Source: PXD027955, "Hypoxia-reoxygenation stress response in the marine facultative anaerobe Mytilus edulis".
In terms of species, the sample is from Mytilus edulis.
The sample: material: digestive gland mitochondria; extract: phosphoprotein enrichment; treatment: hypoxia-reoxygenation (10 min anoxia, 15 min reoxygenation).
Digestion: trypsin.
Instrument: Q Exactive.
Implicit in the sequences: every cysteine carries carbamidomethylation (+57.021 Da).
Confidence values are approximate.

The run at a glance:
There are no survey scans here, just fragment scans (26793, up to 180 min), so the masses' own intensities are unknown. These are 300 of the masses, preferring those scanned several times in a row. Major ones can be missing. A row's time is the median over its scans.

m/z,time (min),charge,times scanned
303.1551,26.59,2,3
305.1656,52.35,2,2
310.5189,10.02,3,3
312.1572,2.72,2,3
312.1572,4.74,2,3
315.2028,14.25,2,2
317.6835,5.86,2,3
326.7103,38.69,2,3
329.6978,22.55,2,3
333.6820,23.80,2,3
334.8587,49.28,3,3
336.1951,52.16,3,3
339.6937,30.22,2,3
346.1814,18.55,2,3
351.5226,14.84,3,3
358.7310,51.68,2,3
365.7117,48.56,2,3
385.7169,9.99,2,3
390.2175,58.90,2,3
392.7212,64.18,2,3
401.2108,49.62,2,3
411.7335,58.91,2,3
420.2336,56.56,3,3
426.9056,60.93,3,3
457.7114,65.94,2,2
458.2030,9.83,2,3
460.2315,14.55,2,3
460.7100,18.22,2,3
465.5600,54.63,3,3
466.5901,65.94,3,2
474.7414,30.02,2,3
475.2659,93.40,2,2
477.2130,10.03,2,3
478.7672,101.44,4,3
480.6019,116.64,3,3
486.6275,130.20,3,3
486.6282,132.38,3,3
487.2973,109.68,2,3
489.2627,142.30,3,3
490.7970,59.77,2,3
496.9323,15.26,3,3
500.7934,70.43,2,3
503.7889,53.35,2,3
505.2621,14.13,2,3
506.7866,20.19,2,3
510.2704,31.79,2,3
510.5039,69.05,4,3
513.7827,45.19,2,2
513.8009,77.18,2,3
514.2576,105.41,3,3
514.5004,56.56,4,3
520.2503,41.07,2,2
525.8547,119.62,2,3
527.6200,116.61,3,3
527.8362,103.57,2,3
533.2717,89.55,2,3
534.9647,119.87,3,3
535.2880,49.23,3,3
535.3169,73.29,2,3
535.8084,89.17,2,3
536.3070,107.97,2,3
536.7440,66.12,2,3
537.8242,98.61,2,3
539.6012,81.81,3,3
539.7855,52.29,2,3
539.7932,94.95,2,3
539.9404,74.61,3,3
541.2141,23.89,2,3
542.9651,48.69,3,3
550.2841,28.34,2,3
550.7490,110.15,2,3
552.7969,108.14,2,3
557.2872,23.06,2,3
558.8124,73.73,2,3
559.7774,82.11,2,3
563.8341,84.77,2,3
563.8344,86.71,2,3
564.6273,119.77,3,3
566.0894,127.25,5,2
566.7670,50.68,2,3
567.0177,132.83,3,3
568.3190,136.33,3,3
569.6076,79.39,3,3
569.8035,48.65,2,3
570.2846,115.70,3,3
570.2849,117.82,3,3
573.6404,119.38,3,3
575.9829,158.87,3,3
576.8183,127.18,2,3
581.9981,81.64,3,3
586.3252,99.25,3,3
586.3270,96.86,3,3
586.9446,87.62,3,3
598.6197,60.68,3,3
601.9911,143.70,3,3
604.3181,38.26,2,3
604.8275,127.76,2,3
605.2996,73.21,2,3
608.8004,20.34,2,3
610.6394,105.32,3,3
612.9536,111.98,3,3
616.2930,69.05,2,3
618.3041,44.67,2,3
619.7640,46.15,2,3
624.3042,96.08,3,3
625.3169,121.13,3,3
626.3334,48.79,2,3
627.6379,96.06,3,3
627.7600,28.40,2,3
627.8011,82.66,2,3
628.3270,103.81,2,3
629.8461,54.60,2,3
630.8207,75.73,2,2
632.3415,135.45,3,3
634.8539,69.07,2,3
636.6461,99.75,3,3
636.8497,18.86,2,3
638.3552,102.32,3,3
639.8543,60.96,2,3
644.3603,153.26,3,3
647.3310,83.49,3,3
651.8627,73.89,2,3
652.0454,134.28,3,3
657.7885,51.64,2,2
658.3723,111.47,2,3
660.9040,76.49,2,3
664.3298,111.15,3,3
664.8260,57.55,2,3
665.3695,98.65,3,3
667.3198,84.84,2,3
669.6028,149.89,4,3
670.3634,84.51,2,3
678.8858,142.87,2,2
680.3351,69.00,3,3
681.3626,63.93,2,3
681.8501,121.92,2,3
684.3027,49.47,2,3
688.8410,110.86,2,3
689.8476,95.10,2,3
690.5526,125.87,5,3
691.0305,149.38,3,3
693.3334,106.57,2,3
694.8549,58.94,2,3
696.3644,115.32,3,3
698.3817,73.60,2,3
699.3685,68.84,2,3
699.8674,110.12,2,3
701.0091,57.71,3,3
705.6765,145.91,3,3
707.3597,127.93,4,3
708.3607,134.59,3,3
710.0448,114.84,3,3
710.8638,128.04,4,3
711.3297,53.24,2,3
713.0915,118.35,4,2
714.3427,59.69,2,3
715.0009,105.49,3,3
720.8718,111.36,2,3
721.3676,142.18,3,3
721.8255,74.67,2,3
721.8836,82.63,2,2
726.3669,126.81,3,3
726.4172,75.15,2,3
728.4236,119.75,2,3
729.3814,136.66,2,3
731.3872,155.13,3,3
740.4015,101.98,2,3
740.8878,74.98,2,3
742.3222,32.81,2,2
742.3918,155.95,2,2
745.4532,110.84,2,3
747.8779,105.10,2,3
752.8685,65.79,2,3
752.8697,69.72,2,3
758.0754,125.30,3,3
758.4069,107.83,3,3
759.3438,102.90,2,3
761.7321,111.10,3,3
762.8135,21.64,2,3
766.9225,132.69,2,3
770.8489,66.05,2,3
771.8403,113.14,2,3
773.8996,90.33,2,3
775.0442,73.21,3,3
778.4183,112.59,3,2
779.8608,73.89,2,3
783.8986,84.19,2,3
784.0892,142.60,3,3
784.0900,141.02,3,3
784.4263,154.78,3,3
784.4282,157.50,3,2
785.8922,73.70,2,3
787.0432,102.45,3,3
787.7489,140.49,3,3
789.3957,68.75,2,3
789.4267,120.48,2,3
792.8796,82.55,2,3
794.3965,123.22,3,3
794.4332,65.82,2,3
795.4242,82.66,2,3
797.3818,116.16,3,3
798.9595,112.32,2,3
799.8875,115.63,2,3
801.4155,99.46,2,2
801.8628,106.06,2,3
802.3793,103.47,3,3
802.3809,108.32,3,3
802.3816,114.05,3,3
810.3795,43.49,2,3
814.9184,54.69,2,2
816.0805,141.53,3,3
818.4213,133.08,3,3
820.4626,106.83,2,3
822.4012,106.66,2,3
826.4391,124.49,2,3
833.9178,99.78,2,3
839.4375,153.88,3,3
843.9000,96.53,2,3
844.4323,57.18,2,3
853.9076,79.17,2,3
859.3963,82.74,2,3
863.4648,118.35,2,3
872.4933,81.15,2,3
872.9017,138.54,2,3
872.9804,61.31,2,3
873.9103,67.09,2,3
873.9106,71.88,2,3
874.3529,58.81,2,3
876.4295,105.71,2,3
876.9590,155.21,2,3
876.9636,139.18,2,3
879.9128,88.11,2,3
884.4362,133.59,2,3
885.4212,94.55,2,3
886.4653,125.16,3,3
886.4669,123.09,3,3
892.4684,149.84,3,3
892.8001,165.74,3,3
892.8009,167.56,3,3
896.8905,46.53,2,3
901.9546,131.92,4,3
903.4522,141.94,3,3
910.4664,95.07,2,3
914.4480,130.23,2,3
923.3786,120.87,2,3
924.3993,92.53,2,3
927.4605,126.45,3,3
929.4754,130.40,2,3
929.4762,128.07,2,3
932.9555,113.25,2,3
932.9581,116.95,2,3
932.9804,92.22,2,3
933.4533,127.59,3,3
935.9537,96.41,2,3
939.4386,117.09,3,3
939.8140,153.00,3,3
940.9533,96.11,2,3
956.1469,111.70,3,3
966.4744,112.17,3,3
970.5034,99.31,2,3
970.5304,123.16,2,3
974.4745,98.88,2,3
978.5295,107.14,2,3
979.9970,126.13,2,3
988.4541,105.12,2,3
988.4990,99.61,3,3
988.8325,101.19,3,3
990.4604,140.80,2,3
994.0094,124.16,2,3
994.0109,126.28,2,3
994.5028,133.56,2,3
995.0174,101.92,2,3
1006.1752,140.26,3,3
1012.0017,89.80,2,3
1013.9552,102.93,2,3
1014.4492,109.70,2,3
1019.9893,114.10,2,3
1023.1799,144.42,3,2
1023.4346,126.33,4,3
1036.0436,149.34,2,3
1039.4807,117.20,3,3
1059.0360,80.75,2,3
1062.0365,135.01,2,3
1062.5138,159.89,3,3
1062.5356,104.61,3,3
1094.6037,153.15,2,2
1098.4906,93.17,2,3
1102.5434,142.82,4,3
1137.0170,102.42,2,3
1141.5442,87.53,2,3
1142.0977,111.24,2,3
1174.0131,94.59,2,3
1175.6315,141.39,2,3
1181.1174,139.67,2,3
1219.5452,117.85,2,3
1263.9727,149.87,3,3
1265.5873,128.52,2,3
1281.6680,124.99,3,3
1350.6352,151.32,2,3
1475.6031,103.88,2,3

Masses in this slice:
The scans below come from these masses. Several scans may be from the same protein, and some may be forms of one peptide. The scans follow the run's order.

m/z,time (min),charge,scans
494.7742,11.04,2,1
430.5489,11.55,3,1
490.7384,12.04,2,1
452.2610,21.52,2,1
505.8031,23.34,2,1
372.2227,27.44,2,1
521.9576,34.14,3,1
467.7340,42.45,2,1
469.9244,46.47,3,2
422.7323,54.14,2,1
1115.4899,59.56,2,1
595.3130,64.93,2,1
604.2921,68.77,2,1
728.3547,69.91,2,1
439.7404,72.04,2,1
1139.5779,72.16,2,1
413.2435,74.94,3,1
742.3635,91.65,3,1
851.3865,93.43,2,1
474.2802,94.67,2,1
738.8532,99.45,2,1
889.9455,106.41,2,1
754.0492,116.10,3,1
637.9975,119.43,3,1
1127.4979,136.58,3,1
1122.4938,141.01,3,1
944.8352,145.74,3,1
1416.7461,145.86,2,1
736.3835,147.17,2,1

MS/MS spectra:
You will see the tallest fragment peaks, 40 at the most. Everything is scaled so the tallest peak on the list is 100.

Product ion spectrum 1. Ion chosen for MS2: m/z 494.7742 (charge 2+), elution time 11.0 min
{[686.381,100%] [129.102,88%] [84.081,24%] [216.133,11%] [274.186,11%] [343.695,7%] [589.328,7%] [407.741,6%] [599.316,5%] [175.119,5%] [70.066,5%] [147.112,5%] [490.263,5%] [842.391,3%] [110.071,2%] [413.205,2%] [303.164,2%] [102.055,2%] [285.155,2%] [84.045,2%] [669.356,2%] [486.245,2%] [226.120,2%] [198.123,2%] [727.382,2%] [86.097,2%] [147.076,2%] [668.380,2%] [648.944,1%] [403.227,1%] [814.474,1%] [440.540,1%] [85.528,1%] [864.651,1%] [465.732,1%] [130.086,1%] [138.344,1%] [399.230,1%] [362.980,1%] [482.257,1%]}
Peak identities: nothing assigned
Best hit: no reliable match

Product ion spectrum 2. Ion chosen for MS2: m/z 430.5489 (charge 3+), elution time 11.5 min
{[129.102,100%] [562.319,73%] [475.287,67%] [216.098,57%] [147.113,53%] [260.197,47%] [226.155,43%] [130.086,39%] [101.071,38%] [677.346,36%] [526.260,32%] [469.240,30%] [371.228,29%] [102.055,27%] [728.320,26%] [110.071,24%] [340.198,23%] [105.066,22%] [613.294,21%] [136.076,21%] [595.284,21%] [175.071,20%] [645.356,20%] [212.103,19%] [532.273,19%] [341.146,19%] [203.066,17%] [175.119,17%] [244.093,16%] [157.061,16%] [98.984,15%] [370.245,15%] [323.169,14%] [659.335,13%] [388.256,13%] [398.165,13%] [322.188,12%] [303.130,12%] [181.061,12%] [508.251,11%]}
Peak identities:
ion	m/z
imm(Q)	101.071
imm(E)	102.055
b2-NH3++	105.066
y1-H2O	129.102
y1-NH3	130.086
y1	147.113
SS-H2O internal	157.061
SS internal	175.071
SD internal	203.066
PN internal	212.103
SQ internal	216.098
b2	226.155
NE internal	244.093
y2	260.197
SSQ internal	303.130
b3-H2O	322.188
b3-NH3	323.169
b3	340.198
PNE internal	341.146
y3-H2O	370.245
y3-NH3	371.228
y3	388.256
PNEG internal	398.165
b4	469.240
y4	475.287
b5-H2O	508.251
b5	526.260
y5	562.319
b6-H2O	595.284
b6	613.294
y6-H2O	659.335
y6	677.346
b7	728.320
Best hit: KPNEGSDSSQLK (0.99)

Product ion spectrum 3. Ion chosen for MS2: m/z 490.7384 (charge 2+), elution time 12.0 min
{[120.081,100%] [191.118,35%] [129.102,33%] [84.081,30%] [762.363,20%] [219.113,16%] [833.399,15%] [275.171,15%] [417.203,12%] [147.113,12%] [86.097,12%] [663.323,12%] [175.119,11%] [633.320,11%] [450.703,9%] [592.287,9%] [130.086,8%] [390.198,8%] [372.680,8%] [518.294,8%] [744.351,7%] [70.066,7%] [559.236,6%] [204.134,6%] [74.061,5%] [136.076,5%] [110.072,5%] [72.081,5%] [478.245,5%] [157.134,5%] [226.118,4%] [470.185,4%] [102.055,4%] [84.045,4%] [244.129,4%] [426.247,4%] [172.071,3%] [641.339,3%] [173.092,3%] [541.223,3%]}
Peak identities:
ion	m/z
imm(E-H2O)	84.045
imm(K-NH3)	84.081
imm(E)	102.055
imm(F)	120.081
y1-H2O	129.102
y1-NH3	130.086
y1	147.113
a2	191.118
y2	204.134
b2	219.113
DK internal	244.129
y3	275.171
y7-H2O++	372.680
y4	390.198
y8++	417.203
y5	518.294
y6	633.320
y7-H2O	744.351
y7	762.363
y8	833.399
Best hit: FAEDKDAGK (0.99)

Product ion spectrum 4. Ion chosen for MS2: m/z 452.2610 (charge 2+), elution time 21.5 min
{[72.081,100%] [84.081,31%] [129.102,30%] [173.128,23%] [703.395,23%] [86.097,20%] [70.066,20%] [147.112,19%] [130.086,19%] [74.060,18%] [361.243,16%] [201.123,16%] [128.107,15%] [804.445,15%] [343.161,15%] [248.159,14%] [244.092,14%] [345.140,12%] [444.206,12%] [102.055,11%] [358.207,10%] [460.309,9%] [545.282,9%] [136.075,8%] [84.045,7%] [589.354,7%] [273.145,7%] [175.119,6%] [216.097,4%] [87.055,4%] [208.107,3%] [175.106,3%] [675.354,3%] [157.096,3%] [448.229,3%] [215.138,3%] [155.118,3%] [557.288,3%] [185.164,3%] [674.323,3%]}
Peak identities:
ion	m/z
imm(V)	72.081
imm(T)	74.060
imm(E-H2O)	84.045
imm(K-NH3)	84.081
imm(L/I)	86.097
imm(N)	87.055
imm(E)	102.055
y1-H2O	129.102
y1-NH3	130.086
y1	147.112
a2	173.128
b2	201.123
NE-CO internal	216.097
NE internal	244.092
y2	248.159
b4	444.206
y4	460.309
b5	557.288
y5	589.354
y6	703.395
Best hit: SLNEIVTK (0.98)

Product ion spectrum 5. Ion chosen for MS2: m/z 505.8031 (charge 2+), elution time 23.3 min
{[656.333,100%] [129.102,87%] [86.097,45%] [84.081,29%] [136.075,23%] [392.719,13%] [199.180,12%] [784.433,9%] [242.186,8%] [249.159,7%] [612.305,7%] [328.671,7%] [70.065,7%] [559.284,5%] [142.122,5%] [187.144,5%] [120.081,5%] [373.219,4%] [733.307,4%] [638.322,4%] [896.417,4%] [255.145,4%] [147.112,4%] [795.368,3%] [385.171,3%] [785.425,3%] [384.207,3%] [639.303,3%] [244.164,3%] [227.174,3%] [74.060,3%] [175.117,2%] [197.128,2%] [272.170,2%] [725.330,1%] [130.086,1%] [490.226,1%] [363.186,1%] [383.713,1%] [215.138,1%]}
Peak identities:
ion	m/z
imm(P)	70.065
imm(T)	74.060
imm(K-NH3)	84.081
imm(L/I)	86.097
y1	175.117
a2	199.180
b2	227.174
LK internal	242.186
y2-NH3	255.145
y2	272.170
y6++	328.671
y3	373.219
y7-H2O++	383.713
y7-NH3++	384.207
PGET internal	385.171
y7++	392.719
y5	559.284
y6-H2O	638.322
y6-NH3	639.303
y6	656.333
y7	784.433
Best hit: LLKPGETPR (0.99)

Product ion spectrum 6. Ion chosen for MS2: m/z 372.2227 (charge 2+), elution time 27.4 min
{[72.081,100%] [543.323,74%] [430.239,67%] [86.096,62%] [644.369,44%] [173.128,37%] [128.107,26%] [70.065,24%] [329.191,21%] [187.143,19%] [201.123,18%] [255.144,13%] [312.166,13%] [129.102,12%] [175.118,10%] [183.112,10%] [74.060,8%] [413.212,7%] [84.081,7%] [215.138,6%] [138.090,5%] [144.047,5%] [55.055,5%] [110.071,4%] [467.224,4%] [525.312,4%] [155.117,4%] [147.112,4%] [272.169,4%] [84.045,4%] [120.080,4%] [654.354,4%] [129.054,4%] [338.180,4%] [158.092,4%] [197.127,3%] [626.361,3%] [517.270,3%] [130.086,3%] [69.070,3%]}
Peak identities:
ion	m/z
imm(P)	70.065
imm(V)	72.081
imm(T)	74.060
imm(L/I)	86.096
y1-NH3	158.092
a2	173.128
y1	175.118
b2-H2O	183.112
TI-CO internal	187.143
TI-H2O internal	197.127
b2	201.123
TI internal	215.138
y2-NH3	255.144
y2	272.169
y3-NH3	312.166
y3	329.191
y4-NH3	413.212
y4	430.239
y5-H2O	525.312
y5	543.323
y6-H2O	626.361
y6	644.369
Best hit: VTITGPR (0.90)

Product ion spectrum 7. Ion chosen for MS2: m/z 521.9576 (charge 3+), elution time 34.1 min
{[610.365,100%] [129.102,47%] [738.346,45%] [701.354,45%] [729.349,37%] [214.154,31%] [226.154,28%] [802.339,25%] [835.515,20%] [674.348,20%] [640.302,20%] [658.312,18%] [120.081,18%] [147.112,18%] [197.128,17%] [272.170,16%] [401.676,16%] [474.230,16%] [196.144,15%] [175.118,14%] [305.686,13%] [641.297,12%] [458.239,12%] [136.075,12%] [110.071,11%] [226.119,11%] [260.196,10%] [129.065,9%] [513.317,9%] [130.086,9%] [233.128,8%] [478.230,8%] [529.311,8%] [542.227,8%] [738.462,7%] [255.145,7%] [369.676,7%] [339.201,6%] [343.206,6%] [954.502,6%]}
Peak identities:
ion	m/z
y1	175.118
y2-NH3	255.145
y2	272.170
y5++	305.686
PQI internal	339.201
b4	474.230
y4	513.317
y5	610.365
b6-H2O	640.302
b6-NH3	641.297
b6	658.312
a7	701.354
b7	729.349
y6	738.462
y7	835.515
b9	954.502
Best hit: RDTTPSAPKPQIPR (0.99)

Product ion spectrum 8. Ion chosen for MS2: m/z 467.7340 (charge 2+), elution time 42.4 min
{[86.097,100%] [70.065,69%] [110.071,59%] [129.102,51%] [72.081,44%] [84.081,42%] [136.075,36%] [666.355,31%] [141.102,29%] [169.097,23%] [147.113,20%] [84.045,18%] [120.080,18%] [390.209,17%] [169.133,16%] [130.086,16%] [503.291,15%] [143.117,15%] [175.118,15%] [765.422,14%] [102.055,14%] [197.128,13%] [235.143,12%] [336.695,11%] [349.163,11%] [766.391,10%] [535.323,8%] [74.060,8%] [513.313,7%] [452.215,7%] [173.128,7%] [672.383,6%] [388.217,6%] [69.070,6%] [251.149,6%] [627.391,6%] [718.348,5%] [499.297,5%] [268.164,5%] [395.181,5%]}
Peak identities: nothing assigned
Best hit: none found

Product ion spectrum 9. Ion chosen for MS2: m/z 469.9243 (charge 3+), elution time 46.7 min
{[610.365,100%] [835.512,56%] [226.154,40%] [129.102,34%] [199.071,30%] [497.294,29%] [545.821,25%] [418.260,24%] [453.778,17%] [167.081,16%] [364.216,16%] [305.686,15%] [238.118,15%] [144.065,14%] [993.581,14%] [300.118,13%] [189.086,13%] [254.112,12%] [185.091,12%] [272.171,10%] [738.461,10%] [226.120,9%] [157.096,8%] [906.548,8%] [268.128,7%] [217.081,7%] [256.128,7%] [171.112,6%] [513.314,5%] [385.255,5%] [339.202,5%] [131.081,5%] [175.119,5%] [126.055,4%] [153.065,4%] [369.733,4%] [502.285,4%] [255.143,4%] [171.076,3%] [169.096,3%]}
Relative to scan 7, the neutral mass is about 156.10 Da lighter. The peaks in common include that scan's y1, y2, y4, y5, y5++, y6 and y7.
Peak identities:
ion	m/z
PS-CO internal	157.096
PS-H2O internal	167.081
AP internal	169.096
y1	175.119
PS internal	185.091
a2	189.086
b2-H2O	199.071
b2	217.081
PQ internal	226.120
PK internal	226.154
PSA-H2O internal	238.118
y2-NH3	255.143
PSA internal	256.128
y2	272.171
b3-H2O	300.118
y5++	305.686
PQI internal	339.202
y10+++	364.216
y6++	369.733
y3	385.255
y7++	418.260
y8++	453.778
y9++	497.294
y4	513.314
y10++	545.821
y5	610.365
y6	738.461
y7	835.512
y8	906.548
y9	993.581
Best hit: DTTPSAPKPQIPR (0.99)

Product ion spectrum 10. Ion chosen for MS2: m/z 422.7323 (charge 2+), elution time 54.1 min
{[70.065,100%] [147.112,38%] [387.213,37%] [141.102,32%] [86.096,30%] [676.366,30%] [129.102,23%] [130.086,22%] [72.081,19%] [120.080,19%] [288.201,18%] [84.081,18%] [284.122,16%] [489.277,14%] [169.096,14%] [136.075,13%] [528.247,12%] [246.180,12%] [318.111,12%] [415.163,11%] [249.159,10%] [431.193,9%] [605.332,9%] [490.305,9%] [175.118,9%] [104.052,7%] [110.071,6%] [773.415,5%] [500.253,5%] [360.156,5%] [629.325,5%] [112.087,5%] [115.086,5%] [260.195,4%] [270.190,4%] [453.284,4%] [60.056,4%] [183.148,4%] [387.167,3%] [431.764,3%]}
Peak identities:
ion	m/z
imm(P)	70.065
imm(V)	72.081
imm(K-NH3)	84.081
imm(L/I)	86.096
imm(M)	104.052
y1-H2O	129.102
y1-NH3	130.086
a2	141.102
y1	147.112
b2	169.096
y2	246.180
PAD internal	284.122
ADM internal	318.111
DML internal	360.156
y7++	387.213
PADM internal	415.163
ADML internal	431.193
y4	490.305
PADML internal	528.247
y5	605.332
y6	676.366
y7	773.415
Best hit: APADMLVK (0.99)

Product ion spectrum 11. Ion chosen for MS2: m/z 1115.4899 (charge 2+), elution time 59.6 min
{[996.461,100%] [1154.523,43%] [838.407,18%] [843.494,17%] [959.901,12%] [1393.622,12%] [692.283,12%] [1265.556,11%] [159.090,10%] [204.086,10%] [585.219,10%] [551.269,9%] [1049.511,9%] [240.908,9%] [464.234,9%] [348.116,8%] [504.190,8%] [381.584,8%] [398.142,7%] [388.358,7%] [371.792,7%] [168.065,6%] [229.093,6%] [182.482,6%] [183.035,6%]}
Peak identities:
ion	m/z
imm(W)	159.090
NN internal	229.093
b3-NH3	398.142
y4	464.234
y5	551.269
b5	692.283
y9	996.461
y11	1154.523
y12-NH3	1265.556
y13-NH3	1393.622
Best hit: WNNNYQQQGTPSNFSSTEK (0.90)

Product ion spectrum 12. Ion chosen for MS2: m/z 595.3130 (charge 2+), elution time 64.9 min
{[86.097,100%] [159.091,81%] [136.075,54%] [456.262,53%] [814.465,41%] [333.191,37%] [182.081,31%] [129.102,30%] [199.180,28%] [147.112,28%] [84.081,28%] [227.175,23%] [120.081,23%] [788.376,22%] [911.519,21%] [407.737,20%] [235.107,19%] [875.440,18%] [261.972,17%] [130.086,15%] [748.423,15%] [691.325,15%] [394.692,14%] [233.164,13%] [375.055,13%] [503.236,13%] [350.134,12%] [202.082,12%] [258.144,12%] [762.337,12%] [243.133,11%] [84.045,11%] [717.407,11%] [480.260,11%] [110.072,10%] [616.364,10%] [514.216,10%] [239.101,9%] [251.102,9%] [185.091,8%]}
Peak identities:
ion	m/z
imm(E-H2O)	84.045
imm(K-NH3)	84.081
imm(L/I)	86.097
y1-H2O	129.102
y1-NH3	130.086
imm(Y)	136.075
y1	147.112
a2	251.102
y2-H2O	258.144
y7++	407.737
y8++	456.262
y5	616.364
y6	717.407
y7	814.465
y8	911.519
Best hit: YDPPTVLQEK (0.90)

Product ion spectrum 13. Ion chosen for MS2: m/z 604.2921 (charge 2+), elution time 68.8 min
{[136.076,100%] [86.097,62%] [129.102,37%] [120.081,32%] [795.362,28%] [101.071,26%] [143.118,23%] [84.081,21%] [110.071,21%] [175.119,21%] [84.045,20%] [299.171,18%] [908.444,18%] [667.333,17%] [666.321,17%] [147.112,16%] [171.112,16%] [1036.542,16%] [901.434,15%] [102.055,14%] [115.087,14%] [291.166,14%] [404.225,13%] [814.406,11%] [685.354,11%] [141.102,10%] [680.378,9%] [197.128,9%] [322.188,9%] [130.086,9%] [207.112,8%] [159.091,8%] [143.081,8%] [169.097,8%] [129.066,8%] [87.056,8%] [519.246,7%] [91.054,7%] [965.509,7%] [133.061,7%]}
Peak identities: nothing assigned
Best hit: none found

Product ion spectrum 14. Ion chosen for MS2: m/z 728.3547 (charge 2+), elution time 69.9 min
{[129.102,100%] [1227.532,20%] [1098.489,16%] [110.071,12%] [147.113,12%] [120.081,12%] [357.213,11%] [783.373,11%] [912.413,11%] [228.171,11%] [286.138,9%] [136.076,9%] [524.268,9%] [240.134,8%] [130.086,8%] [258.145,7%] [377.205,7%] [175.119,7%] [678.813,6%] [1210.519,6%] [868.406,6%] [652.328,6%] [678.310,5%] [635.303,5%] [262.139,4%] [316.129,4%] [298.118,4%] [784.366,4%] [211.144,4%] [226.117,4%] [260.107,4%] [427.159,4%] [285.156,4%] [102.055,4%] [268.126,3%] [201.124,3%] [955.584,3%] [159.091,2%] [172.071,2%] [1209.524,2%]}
Peak identities: nothing assigned
Best hit: no peptide assigned
Seems to contain ions of: VKEWEMQFTEK [z=2] - y1 147.113, b2 228.171, b3 357.213, y3 377.205, y4 524.268, y5 652.328, y6 783.373, y7 912.413, y8 1098.489, y9 1227.532

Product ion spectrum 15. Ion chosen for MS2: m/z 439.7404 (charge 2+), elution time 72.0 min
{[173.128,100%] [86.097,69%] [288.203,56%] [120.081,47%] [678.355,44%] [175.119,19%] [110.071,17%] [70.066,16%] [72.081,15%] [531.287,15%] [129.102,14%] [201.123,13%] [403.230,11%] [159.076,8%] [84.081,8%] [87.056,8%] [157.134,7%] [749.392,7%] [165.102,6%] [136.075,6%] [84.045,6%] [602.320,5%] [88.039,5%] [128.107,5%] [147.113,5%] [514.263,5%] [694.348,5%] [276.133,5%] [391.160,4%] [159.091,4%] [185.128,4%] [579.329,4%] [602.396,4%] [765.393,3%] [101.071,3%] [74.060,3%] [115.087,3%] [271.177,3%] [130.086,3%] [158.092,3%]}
Peak identities:
ion	m/z
imm(Q-NH3)	84.045
imm(L/I)	86.097
imm(D)	88.039
imm(Q)	101.071
imm(F)	120.081
y1-NH3	158.092
a2	173.128
y1	175.119
b2	201.123
y2-NH3	271.177
FQ internal	276.133
y2	288.203
FQD internal	391.160
y3	403.230
y4-NH3	514.263
y4	531.287
y5	678.355
Best hit: SIFQDIR (0.99)

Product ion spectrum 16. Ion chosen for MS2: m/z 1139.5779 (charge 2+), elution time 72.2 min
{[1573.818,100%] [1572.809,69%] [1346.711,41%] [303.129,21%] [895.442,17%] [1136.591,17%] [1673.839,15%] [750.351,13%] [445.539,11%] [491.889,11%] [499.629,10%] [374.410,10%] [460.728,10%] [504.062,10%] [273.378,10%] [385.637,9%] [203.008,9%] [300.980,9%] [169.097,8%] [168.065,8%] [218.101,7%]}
Peak identities:
ion	m/z
b3	303.129
y9	895.442
y11	1136.591
y13	1346.711
y15	1572.809
y15 M+1	1573.818
y16	1673.839
Best hit: TSNVTTTPEPIIQSGTTSDISK via the M+1 peak (0.90)

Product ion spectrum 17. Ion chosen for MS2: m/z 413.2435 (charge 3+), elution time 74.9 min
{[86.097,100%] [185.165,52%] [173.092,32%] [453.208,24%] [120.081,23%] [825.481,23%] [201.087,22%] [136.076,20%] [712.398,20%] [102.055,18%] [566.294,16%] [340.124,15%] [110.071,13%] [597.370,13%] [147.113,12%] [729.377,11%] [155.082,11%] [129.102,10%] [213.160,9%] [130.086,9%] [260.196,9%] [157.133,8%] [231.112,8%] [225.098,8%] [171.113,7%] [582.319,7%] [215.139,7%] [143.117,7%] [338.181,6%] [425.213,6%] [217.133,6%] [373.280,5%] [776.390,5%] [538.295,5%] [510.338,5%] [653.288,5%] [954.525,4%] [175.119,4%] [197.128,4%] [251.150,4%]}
Peak identities:
ion	m/z
imm(L/I)	86.097
imm(E)	102.055
imm(H)	110.071
y1-H2O	129.102
y1-NH3	130.086
VA-CO internal	143.117
y1	147.113
VA internal	171.113
AE-CO internal	173.092
a2	185.165
AE internal	201.087
b2	213.160
SH internal	225.098
HI internal	251.150
y2	260.196
SHI internal	338.181
DSH internal	340.124
y3	373.280
LDSH internal	453.208
y4	510.338
y5	597.370
y6	712.398
y7	825.481
y8	954.525
Best hit: LVAELDSHILK (0.99)

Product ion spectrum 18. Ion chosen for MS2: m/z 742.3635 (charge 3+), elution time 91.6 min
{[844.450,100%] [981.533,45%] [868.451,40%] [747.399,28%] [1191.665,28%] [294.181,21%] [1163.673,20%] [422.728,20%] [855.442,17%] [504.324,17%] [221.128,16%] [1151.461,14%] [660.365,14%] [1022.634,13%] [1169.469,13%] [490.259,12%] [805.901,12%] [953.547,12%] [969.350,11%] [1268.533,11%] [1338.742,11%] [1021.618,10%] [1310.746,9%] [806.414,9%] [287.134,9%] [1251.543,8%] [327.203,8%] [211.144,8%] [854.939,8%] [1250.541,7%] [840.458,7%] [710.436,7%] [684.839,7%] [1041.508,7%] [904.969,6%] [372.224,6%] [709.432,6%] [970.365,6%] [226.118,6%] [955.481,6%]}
Peak identities:
ion	m/z
IP internal	211.144
a2	221.128
y9++	422.728
y5	490.259
y7	660.365
y8	747.399
y9	844.450
b8	969.350
b10-H2O	1151.461
b10	1169.469
b11-H2O	1250.541
b11-H2O M+1	1251.543
b11	1268.533
Best hit: TFDCSDKDLSVIPSGISNAAK (0.90)

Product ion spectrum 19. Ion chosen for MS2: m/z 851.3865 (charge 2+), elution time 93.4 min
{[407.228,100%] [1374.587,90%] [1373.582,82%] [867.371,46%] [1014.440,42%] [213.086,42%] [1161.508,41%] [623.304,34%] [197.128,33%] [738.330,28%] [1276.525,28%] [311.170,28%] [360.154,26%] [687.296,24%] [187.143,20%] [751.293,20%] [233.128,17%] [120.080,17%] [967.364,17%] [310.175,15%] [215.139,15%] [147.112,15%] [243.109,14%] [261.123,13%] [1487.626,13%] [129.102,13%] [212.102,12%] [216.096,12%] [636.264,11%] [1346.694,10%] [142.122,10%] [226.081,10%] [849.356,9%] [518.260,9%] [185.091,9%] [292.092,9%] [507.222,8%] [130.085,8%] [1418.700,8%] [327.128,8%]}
Peak identities:
ion	m/z
imm(F)	120.080
y1-H2O	129.102
y1-NH3	130.085
y1	147.112
PD-CO internal	185.091
a2	187.143
b2-H2O	197.128
NP internal	212.102
PD internal	213.086
b2	215.139
TN internal	216.096
PY-CO internal	233.128
PY internal	261.123
y2	310.175
b3-H2O	311.170
NPD internal	327.128
PDF internal	360.154
y3	407.228
PDFF internal	507.222
y4-H2O	518.260
y5	623.304
PDFFE internal	636.264
y11++	687.296
y6	738.330
PDFFED internal	751.293
y7-H2O	849.356
y7	867.371
y8	1014.440
y9	1161.508
y10	1276.525
y11	1373.582
b12-H2O	1374.587
y12	1487.626
Best hit: ITNPDFFEDSEPYK (0.75); none of these (0.25)

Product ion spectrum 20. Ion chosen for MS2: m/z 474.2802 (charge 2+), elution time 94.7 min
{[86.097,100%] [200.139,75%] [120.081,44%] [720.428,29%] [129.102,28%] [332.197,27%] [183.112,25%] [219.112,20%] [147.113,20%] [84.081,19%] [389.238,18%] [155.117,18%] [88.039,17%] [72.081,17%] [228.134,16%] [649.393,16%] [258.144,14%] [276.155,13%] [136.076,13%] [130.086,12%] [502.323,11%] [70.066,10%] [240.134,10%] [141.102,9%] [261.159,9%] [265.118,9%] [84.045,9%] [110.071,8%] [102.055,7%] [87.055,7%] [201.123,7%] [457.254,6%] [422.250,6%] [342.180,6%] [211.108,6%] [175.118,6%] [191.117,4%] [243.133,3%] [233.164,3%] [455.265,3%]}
Peak identities:
ion	m/z
imm(E-H2O)	84.045
imm(K-NH3)	84.081
imm(L/I)	86.097
a1	87.055
imm(E)	102.055
imm(F)	120.081
y1-H2O	129.102
y1-NH3	130.086
y1	147.113
AF-CO internal	191.117
a2	200.139
b2-NH3	211.108
AF internal	219.112
b2	228.134
FL-CO internal	233.164
LE internal	243.133
y2-H2O	258.144
FL internal	261.159
y2	276.155
LAF internal	332.197
y3	389.238
y4	502.323
y5	649.393
y6	720.428
Best hit: NLAFLLEK (0.99)

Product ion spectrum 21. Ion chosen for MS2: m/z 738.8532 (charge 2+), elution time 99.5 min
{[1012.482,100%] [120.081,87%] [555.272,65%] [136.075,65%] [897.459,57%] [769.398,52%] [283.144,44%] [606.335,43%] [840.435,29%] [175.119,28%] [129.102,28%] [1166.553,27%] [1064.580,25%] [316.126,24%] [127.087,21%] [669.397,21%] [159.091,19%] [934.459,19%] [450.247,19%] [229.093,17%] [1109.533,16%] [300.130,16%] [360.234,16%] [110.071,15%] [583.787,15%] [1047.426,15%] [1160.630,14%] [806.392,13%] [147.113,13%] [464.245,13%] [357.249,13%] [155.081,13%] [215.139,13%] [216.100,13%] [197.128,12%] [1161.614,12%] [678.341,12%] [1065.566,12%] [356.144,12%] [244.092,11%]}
Peak identities:
ion	m/z
imm(F)	120.081
GP-CO internal	127.087
imm(Y)	136.075
GP internal	155.081
y1	175.119
DGA internal	244.092
a2	283.144
y4	450.247
y11++	555.272
y12++	583.787
y6	606.335
y7	769.398
y8	840.435
y9	897.459
y10	1012.482
y11	1109.533
y12	1166.553
Best hit: FYGPDGAYGVFAGR (0.90)
Further peaks fit a co-eluting peptide: GGNAIFTFPNTPIK [z=2] - y1 147.113, b3 229.093, b4 300.130, y3 357.249, y9 1064.580

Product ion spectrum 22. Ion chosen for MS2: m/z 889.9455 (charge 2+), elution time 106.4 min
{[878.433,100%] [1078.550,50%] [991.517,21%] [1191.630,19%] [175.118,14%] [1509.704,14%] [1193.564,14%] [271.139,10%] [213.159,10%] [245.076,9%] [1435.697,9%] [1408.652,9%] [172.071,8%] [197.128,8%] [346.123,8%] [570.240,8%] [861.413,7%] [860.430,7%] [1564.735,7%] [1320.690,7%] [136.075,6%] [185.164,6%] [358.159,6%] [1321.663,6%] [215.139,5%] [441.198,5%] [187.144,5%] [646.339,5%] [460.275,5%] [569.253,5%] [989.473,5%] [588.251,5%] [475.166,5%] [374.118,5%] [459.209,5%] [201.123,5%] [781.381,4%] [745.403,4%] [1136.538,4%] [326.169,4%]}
Peak identities:
ion	m/z
imm(Y)	136.075
y1	175.118
a2	187.144
b2-H2O	197.128
LS internal	201.123
b2	215.139
ED internal	245.076
b3-H2O	326.169
TED internal	346.123
DEL internal	358.159
EDE internal	374.118
b4-H2O	441.198
b4	459.209
TEDE internal	475.166
b5-H2O	570.240
b5	588.251
y6	781.381
y7-H2O	860.430
y7-NH3	861.413
y7	878.433
y8	991.517
y9	1078.550
y10	1191.630
y11	1320.690
y12	1435.697
y13	1564.735
Best hit: LTEDELSLPYNTLDR (0.99)

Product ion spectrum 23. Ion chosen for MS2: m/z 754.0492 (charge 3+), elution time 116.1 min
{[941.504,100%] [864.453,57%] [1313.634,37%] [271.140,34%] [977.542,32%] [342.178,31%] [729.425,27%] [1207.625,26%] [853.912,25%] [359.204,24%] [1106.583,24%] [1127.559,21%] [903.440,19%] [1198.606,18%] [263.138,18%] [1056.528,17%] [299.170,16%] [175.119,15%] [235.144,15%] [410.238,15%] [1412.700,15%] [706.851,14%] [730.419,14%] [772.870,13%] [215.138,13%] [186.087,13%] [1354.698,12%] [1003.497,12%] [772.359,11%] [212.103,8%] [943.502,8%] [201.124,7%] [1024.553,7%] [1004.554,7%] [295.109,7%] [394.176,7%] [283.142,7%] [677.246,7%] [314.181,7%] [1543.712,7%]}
Peak identities:
ion	m/z
y1	175.119
NA internal	186.087
VY-CO internal	235.144
VY internal	263.138
b3	271.140
YM internal	295.109
NAI internal	299.170
a4	314.181
b4	342.178
y3	359.204
y13++	706.851
y6	729.425
y15++	853.912
y16++	903.440
y8	941.504
y9	1056.528
y10	1127.559
y11	1198.606
y12	1313.634
y13	1412.700
Best hit: GVNAIVYMVDAADPDKIEPSR (0.99)

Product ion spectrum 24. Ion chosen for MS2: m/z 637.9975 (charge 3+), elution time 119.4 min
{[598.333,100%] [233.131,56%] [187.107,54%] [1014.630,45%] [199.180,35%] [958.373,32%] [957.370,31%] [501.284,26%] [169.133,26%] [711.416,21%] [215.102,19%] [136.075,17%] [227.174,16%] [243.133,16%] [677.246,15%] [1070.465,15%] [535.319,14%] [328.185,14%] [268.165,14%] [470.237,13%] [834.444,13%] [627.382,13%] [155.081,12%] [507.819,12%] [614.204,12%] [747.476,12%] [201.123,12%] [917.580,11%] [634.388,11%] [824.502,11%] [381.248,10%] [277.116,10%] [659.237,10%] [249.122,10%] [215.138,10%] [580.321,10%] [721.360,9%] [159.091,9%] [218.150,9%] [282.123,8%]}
Peak identities:
ion	m/z
imm(W)	159.091
y2-NH3	201.123
y2	218.150
y4	501.284
y5	598.333
b6-H2O	614.204
y6	711.416
y7	824.502
y15++	834.444
b9-NH3	957.370
b9-NH3 M+1	958.373
b10-NH3	1070.465
Best hit: QDDGSEVKDIILPPWAK via the M+1 peak (0.75); Q[Deamidated]DDGSEVKDIILPPWAK (0.15)
Deamidation and a 13C precursor both add about 1 Da.

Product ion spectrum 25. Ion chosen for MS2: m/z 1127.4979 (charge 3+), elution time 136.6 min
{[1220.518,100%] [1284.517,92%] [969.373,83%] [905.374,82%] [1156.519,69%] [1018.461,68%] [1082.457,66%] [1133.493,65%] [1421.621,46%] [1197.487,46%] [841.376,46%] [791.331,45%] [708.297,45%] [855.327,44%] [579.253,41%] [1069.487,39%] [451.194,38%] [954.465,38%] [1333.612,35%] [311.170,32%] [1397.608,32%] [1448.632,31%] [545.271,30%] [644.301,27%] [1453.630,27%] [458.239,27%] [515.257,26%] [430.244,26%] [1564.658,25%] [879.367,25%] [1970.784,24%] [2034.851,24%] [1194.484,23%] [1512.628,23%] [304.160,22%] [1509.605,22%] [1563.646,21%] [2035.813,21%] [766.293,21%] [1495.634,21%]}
Peak identities:
ion	m/z
y2	304.160
b4-H2O	311.170
y3	451.194
b5-H2O	458.239
y4-CH4SO	515.257
b6-H2O	545.271
y4	579.253
y5-CH4SO	644.301
y5	708.297
y6-CH4SO	791.331
y6	855.327
y7-CH4SO	905.374
y7	969.373
y8-CH4SO	1018.461
y8	1082.457
y9-CH4SO	1133.493
y9	1197.487
y10-CH4SO	1220.518
y10	1284.517
y11	1397.608
y12-CH4SO	1448.632
y12	1512.628
y13-CH4SO	1563.646
y13-CH4SO M+1	1564.658
y16-CH4SO	1970.784
Best hit: GLGTFSLNEDALKDEYDDLSDLNM[Oxidation]EQM[Oxidation]ER (0.90)

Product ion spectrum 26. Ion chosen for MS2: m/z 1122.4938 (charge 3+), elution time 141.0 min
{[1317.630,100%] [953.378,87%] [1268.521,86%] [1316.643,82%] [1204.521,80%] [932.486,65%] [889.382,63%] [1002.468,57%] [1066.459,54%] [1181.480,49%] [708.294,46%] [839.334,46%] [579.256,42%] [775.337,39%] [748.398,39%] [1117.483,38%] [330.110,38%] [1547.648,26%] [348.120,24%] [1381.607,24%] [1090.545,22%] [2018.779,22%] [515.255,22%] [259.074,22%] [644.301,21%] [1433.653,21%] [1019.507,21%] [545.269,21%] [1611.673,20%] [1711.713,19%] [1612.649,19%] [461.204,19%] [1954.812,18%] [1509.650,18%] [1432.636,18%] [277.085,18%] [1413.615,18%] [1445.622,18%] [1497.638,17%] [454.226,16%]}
Peak identities:
ion	m/z
y4-CH4SO	515.255
b6-H2O	545.269
y4	579.256
y5-CH4SO	644.301
y5	708.294
y6-CH4SO	775.337
y6	839.334
y7-CH4SO	889.382
y7	953.378
y8-CH4SO	1002.468
y8	1066.459
y9-CH4SO	1117.483
y9	1181.480
y10-CH4SO	1204.521
y10	1268.521
y11	1381.607
y24-CH4SO++	1413.615
y12-CH4SO	1432.636
y24++	1445.622
y13-CH4SO	1547.648
y13	1611.673
y16	2018.779
Best hit: GLGTFSLN[Deamidated]EDALKDEYDDLSDLNMEQM[Oxidation]ER (0.65); none of these (0.35)

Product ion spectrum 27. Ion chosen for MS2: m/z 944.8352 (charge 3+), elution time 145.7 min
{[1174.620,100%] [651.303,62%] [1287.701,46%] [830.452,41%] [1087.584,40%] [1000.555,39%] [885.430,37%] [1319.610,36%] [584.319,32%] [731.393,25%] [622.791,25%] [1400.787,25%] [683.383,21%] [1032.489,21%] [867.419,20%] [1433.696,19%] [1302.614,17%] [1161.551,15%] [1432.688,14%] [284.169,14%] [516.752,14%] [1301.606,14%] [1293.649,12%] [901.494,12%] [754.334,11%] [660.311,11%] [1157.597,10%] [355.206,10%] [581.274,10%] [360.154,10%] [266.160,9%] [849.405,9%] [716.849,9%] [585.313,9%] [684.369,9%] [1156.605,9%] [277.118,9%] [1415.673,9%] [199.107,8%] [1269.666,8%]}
Peak identities:
ion	m/z
b2	199.107
y2-H2O	266.160
FE internal	277.118
y2	284.169
y3	355.206
y5	584.319
y6	683.383
b8-H2O	754.334
y7	830.452
b9-H2O	867.419
b9	885.430
y9	1000.555
b10	1032.489
y10	1087.584
y11-H2O	1156.605
y11-NH3	1157.597
b11	1161.551
y11	1174.620
y12	1287.701
b13-H2O	1301.606
b13-H2O M+1	1302.614
b13	1319.610
y13	1400.787
b14-NH3	1415.673
b14	1432.688
b14 M+1	1433.696
Best hit: TPNPSSTSLFETGLLISSGLFVTQAHK (0.75); PTNPSSTSLFETGLLISSGLFVTQAHK (0.20)
These differ by one swap of neighbours.

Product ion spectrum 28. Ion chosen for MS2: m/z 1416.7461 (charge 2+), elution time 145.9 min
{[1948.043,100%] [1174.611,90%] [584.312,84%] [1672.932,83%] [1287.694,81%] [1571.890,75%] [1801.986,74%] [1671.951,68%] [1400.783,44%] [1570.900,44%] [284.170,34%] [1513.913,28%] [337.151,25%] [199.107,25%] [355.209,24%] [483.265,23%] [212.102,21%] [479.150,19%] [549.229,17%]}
Peak identities:
ion	m/z
b2	199.107
PN internal	212.102
y2	284.170
y3	355.209
y4	483.265
y5	584.312
y11	1174.611
y12	1287.694
y13	1400.783
y15	1570.900
y15 M+1	1571.890
y16	1671.951
y18	1948.043
Best hit: TPNPSSTSLFETGLLISSGLFVTQAHK (0.90)

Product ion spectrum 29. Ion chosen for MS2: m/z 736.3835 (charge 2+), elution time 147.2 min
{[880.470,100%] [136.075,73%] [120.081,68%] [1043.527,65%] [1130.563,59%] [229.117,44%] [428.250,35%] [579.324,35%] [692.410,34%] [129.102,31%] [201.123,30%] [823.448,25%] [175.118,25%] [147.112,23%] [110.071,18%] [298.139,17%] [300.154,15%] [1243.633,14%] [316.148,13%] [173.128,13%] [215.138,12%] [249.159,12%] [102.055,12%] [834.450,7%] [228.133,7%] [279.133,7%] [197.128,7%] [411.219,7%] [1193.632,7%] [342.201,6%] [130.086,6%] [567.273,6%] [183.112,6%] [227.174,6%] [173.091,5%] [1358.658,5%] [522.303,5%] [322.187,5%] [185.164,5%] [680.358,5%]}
Peak identities:
ion	m/z
imm(F)	120.081
imm(Y)	136.075
y1	175.118
a2	201.123
b2	229.117
DLS-H2O internal	298.139
DLS internal	316.148
y2	322.187
b3	342.201
b4-H2O	411.219
y4	522.303
y5	579.324
y6	692.410
y7	823.448
y8	880.470
y9	1043.527
y10	1130.563
Best hit: LDLSYGMLGSIFR (0.99)

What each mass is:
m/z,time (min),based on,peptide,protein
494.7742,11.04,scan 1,unknown,-
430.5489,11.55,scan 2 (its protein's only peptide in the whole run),KPNEGSDSSQLK,SERBP1 (A0A8S3RNN3) (rests on one peptide)
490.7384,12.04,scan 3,FAEDKDAGK,Uncharacterized protein (A0A8S3UTK3)
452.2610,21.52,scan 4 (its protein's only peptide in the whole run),SLNEIVTK,NCAM (A0A8S3RMJ4) (rests on one peptide)
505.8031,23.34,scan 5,LLKPGETPR,PGRMC1_2 (A0A8S3QME0)
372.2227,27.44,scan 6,VTITGPR,Large ribosomal subunit protein uL6 (A0A8S3T6V3)
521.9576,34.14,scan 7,RDTTPSAPKPQIPR,PGRMC1_2 (A0A8S3QME0)
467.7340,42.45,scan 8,unknown,-
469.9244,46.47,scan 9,DTTPSAPKPQIPR,PGRMC1_2 (A0A8S3QME0)
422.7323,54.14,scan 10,APADMLVK,Uncharacterized protein (A0A8S3UTK3)
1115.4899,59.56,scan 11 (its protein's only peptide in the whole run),WNNNYQQQGTPSNFSSTEK,NBEA (A0A8S3RF46) (rests on one peptide)
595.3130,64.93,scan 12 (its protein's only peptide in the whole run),YDPPTVLQEK,"TOM1-like protein 2,Target of Myb protein 1,TOM1-like protein 1 (A0A8S3UB76) (rests on one peptide)"
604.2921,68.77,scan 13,unknown,-
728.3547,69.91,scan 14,unknown,-
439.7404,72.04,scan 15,SIFQDIR,E3.1.3.5 (A0A8S3UCL2)
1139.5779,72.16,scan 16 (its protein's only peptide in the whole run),TSNVTTTPEPIIQSGTTSDISK via the M+1 peak,SPNS (A0A8S3UBD7) (rests on one peptide)
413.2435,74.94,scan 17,LVAELDSHILK,Mitochondria-eating protein (A0A8S3S2N4)
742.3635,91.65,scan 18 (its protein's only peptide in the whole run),TFDCSDKDLSVIPSGISNAAK,Uncharacterized protein (A0A8S3V091) (rests on one peptide)
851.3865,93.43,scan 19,ITNPDFFEDSEPYK (uncertain),-
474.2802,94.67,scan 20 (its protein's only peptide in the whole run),NLAFLLEK,Exocyst complex component 8 (A0A8S3VSA2) (rests on one peptide)
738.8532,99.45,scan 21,FYGPDGAYGVFAGR,PGRMC1_2 (A0A8S3QME0)
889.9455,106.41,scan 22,LTEDELSLPYNTLDR,a variant or close relative of Uncharacterized protein (A0A8S3UTK3)
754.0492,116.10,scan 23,GVNAIVYMVDAADPDKIEPSR,ARL8 (A0A8S3RLN9)
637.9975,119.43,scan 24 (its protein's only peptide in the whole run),QDDGSEVKDIILPPWAK via the M+1 peak (uncertain),NBEA (A0A8S3RF46) (rests on one peptide)
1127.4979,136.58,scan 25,GLGTFSLNEDALKDEYDDLSDLNM[Oxidation]EQM[Oxidation]ER,PGRMC1_2 (A0A8S3QME0)
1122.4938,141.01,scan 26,GLGTFSLN[Deamidated]EDALKDEYDDLSDLNMEQM[Oxidation]ER (uncertain),"PGRMC1_2 (A0A8S3QME0), if the peptide is right"
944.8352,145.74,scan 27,TPNPSSTSLFETGLLISSGLFVTQAHK (uncertain),"COIII, if the peptide is right"
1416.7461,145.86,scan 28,TPNPSSTSLFETGLLISSGLFVTQAHK,COIII
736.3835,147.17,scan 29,LDLSYGMLGSIFR,E3.1.3.5 (A0A8S3UCL2)

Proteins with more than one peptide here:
- Scans 3, 10 and 22: 3 peptides of Uncharacterized protein (MEDL_60639, A0A8S3UTK3) or of its close relatives.
- Scans 5, 7, 9, 21 and 25: 5 peptides of PGRMC1_2 (MEDL_12809, A0A8S3QME0). These scans cover residues 47-60, 100-113, 118-146 and 164-172 of its 193 residues. Scan 26 may belong here too.
- Scans 11 and 24: 2 peptides of NBEA (MEDL_22184, A0A8S3RF46). These scans cover residues 226-242 and 393-411 of its 715 residues.
- Scans 15 and 29: 2 peptides of E3.1.3.5 (MEDL_55732, A0A8S3UCL2). These scans cover residues 202-208 and 429-441 of its 561 residues.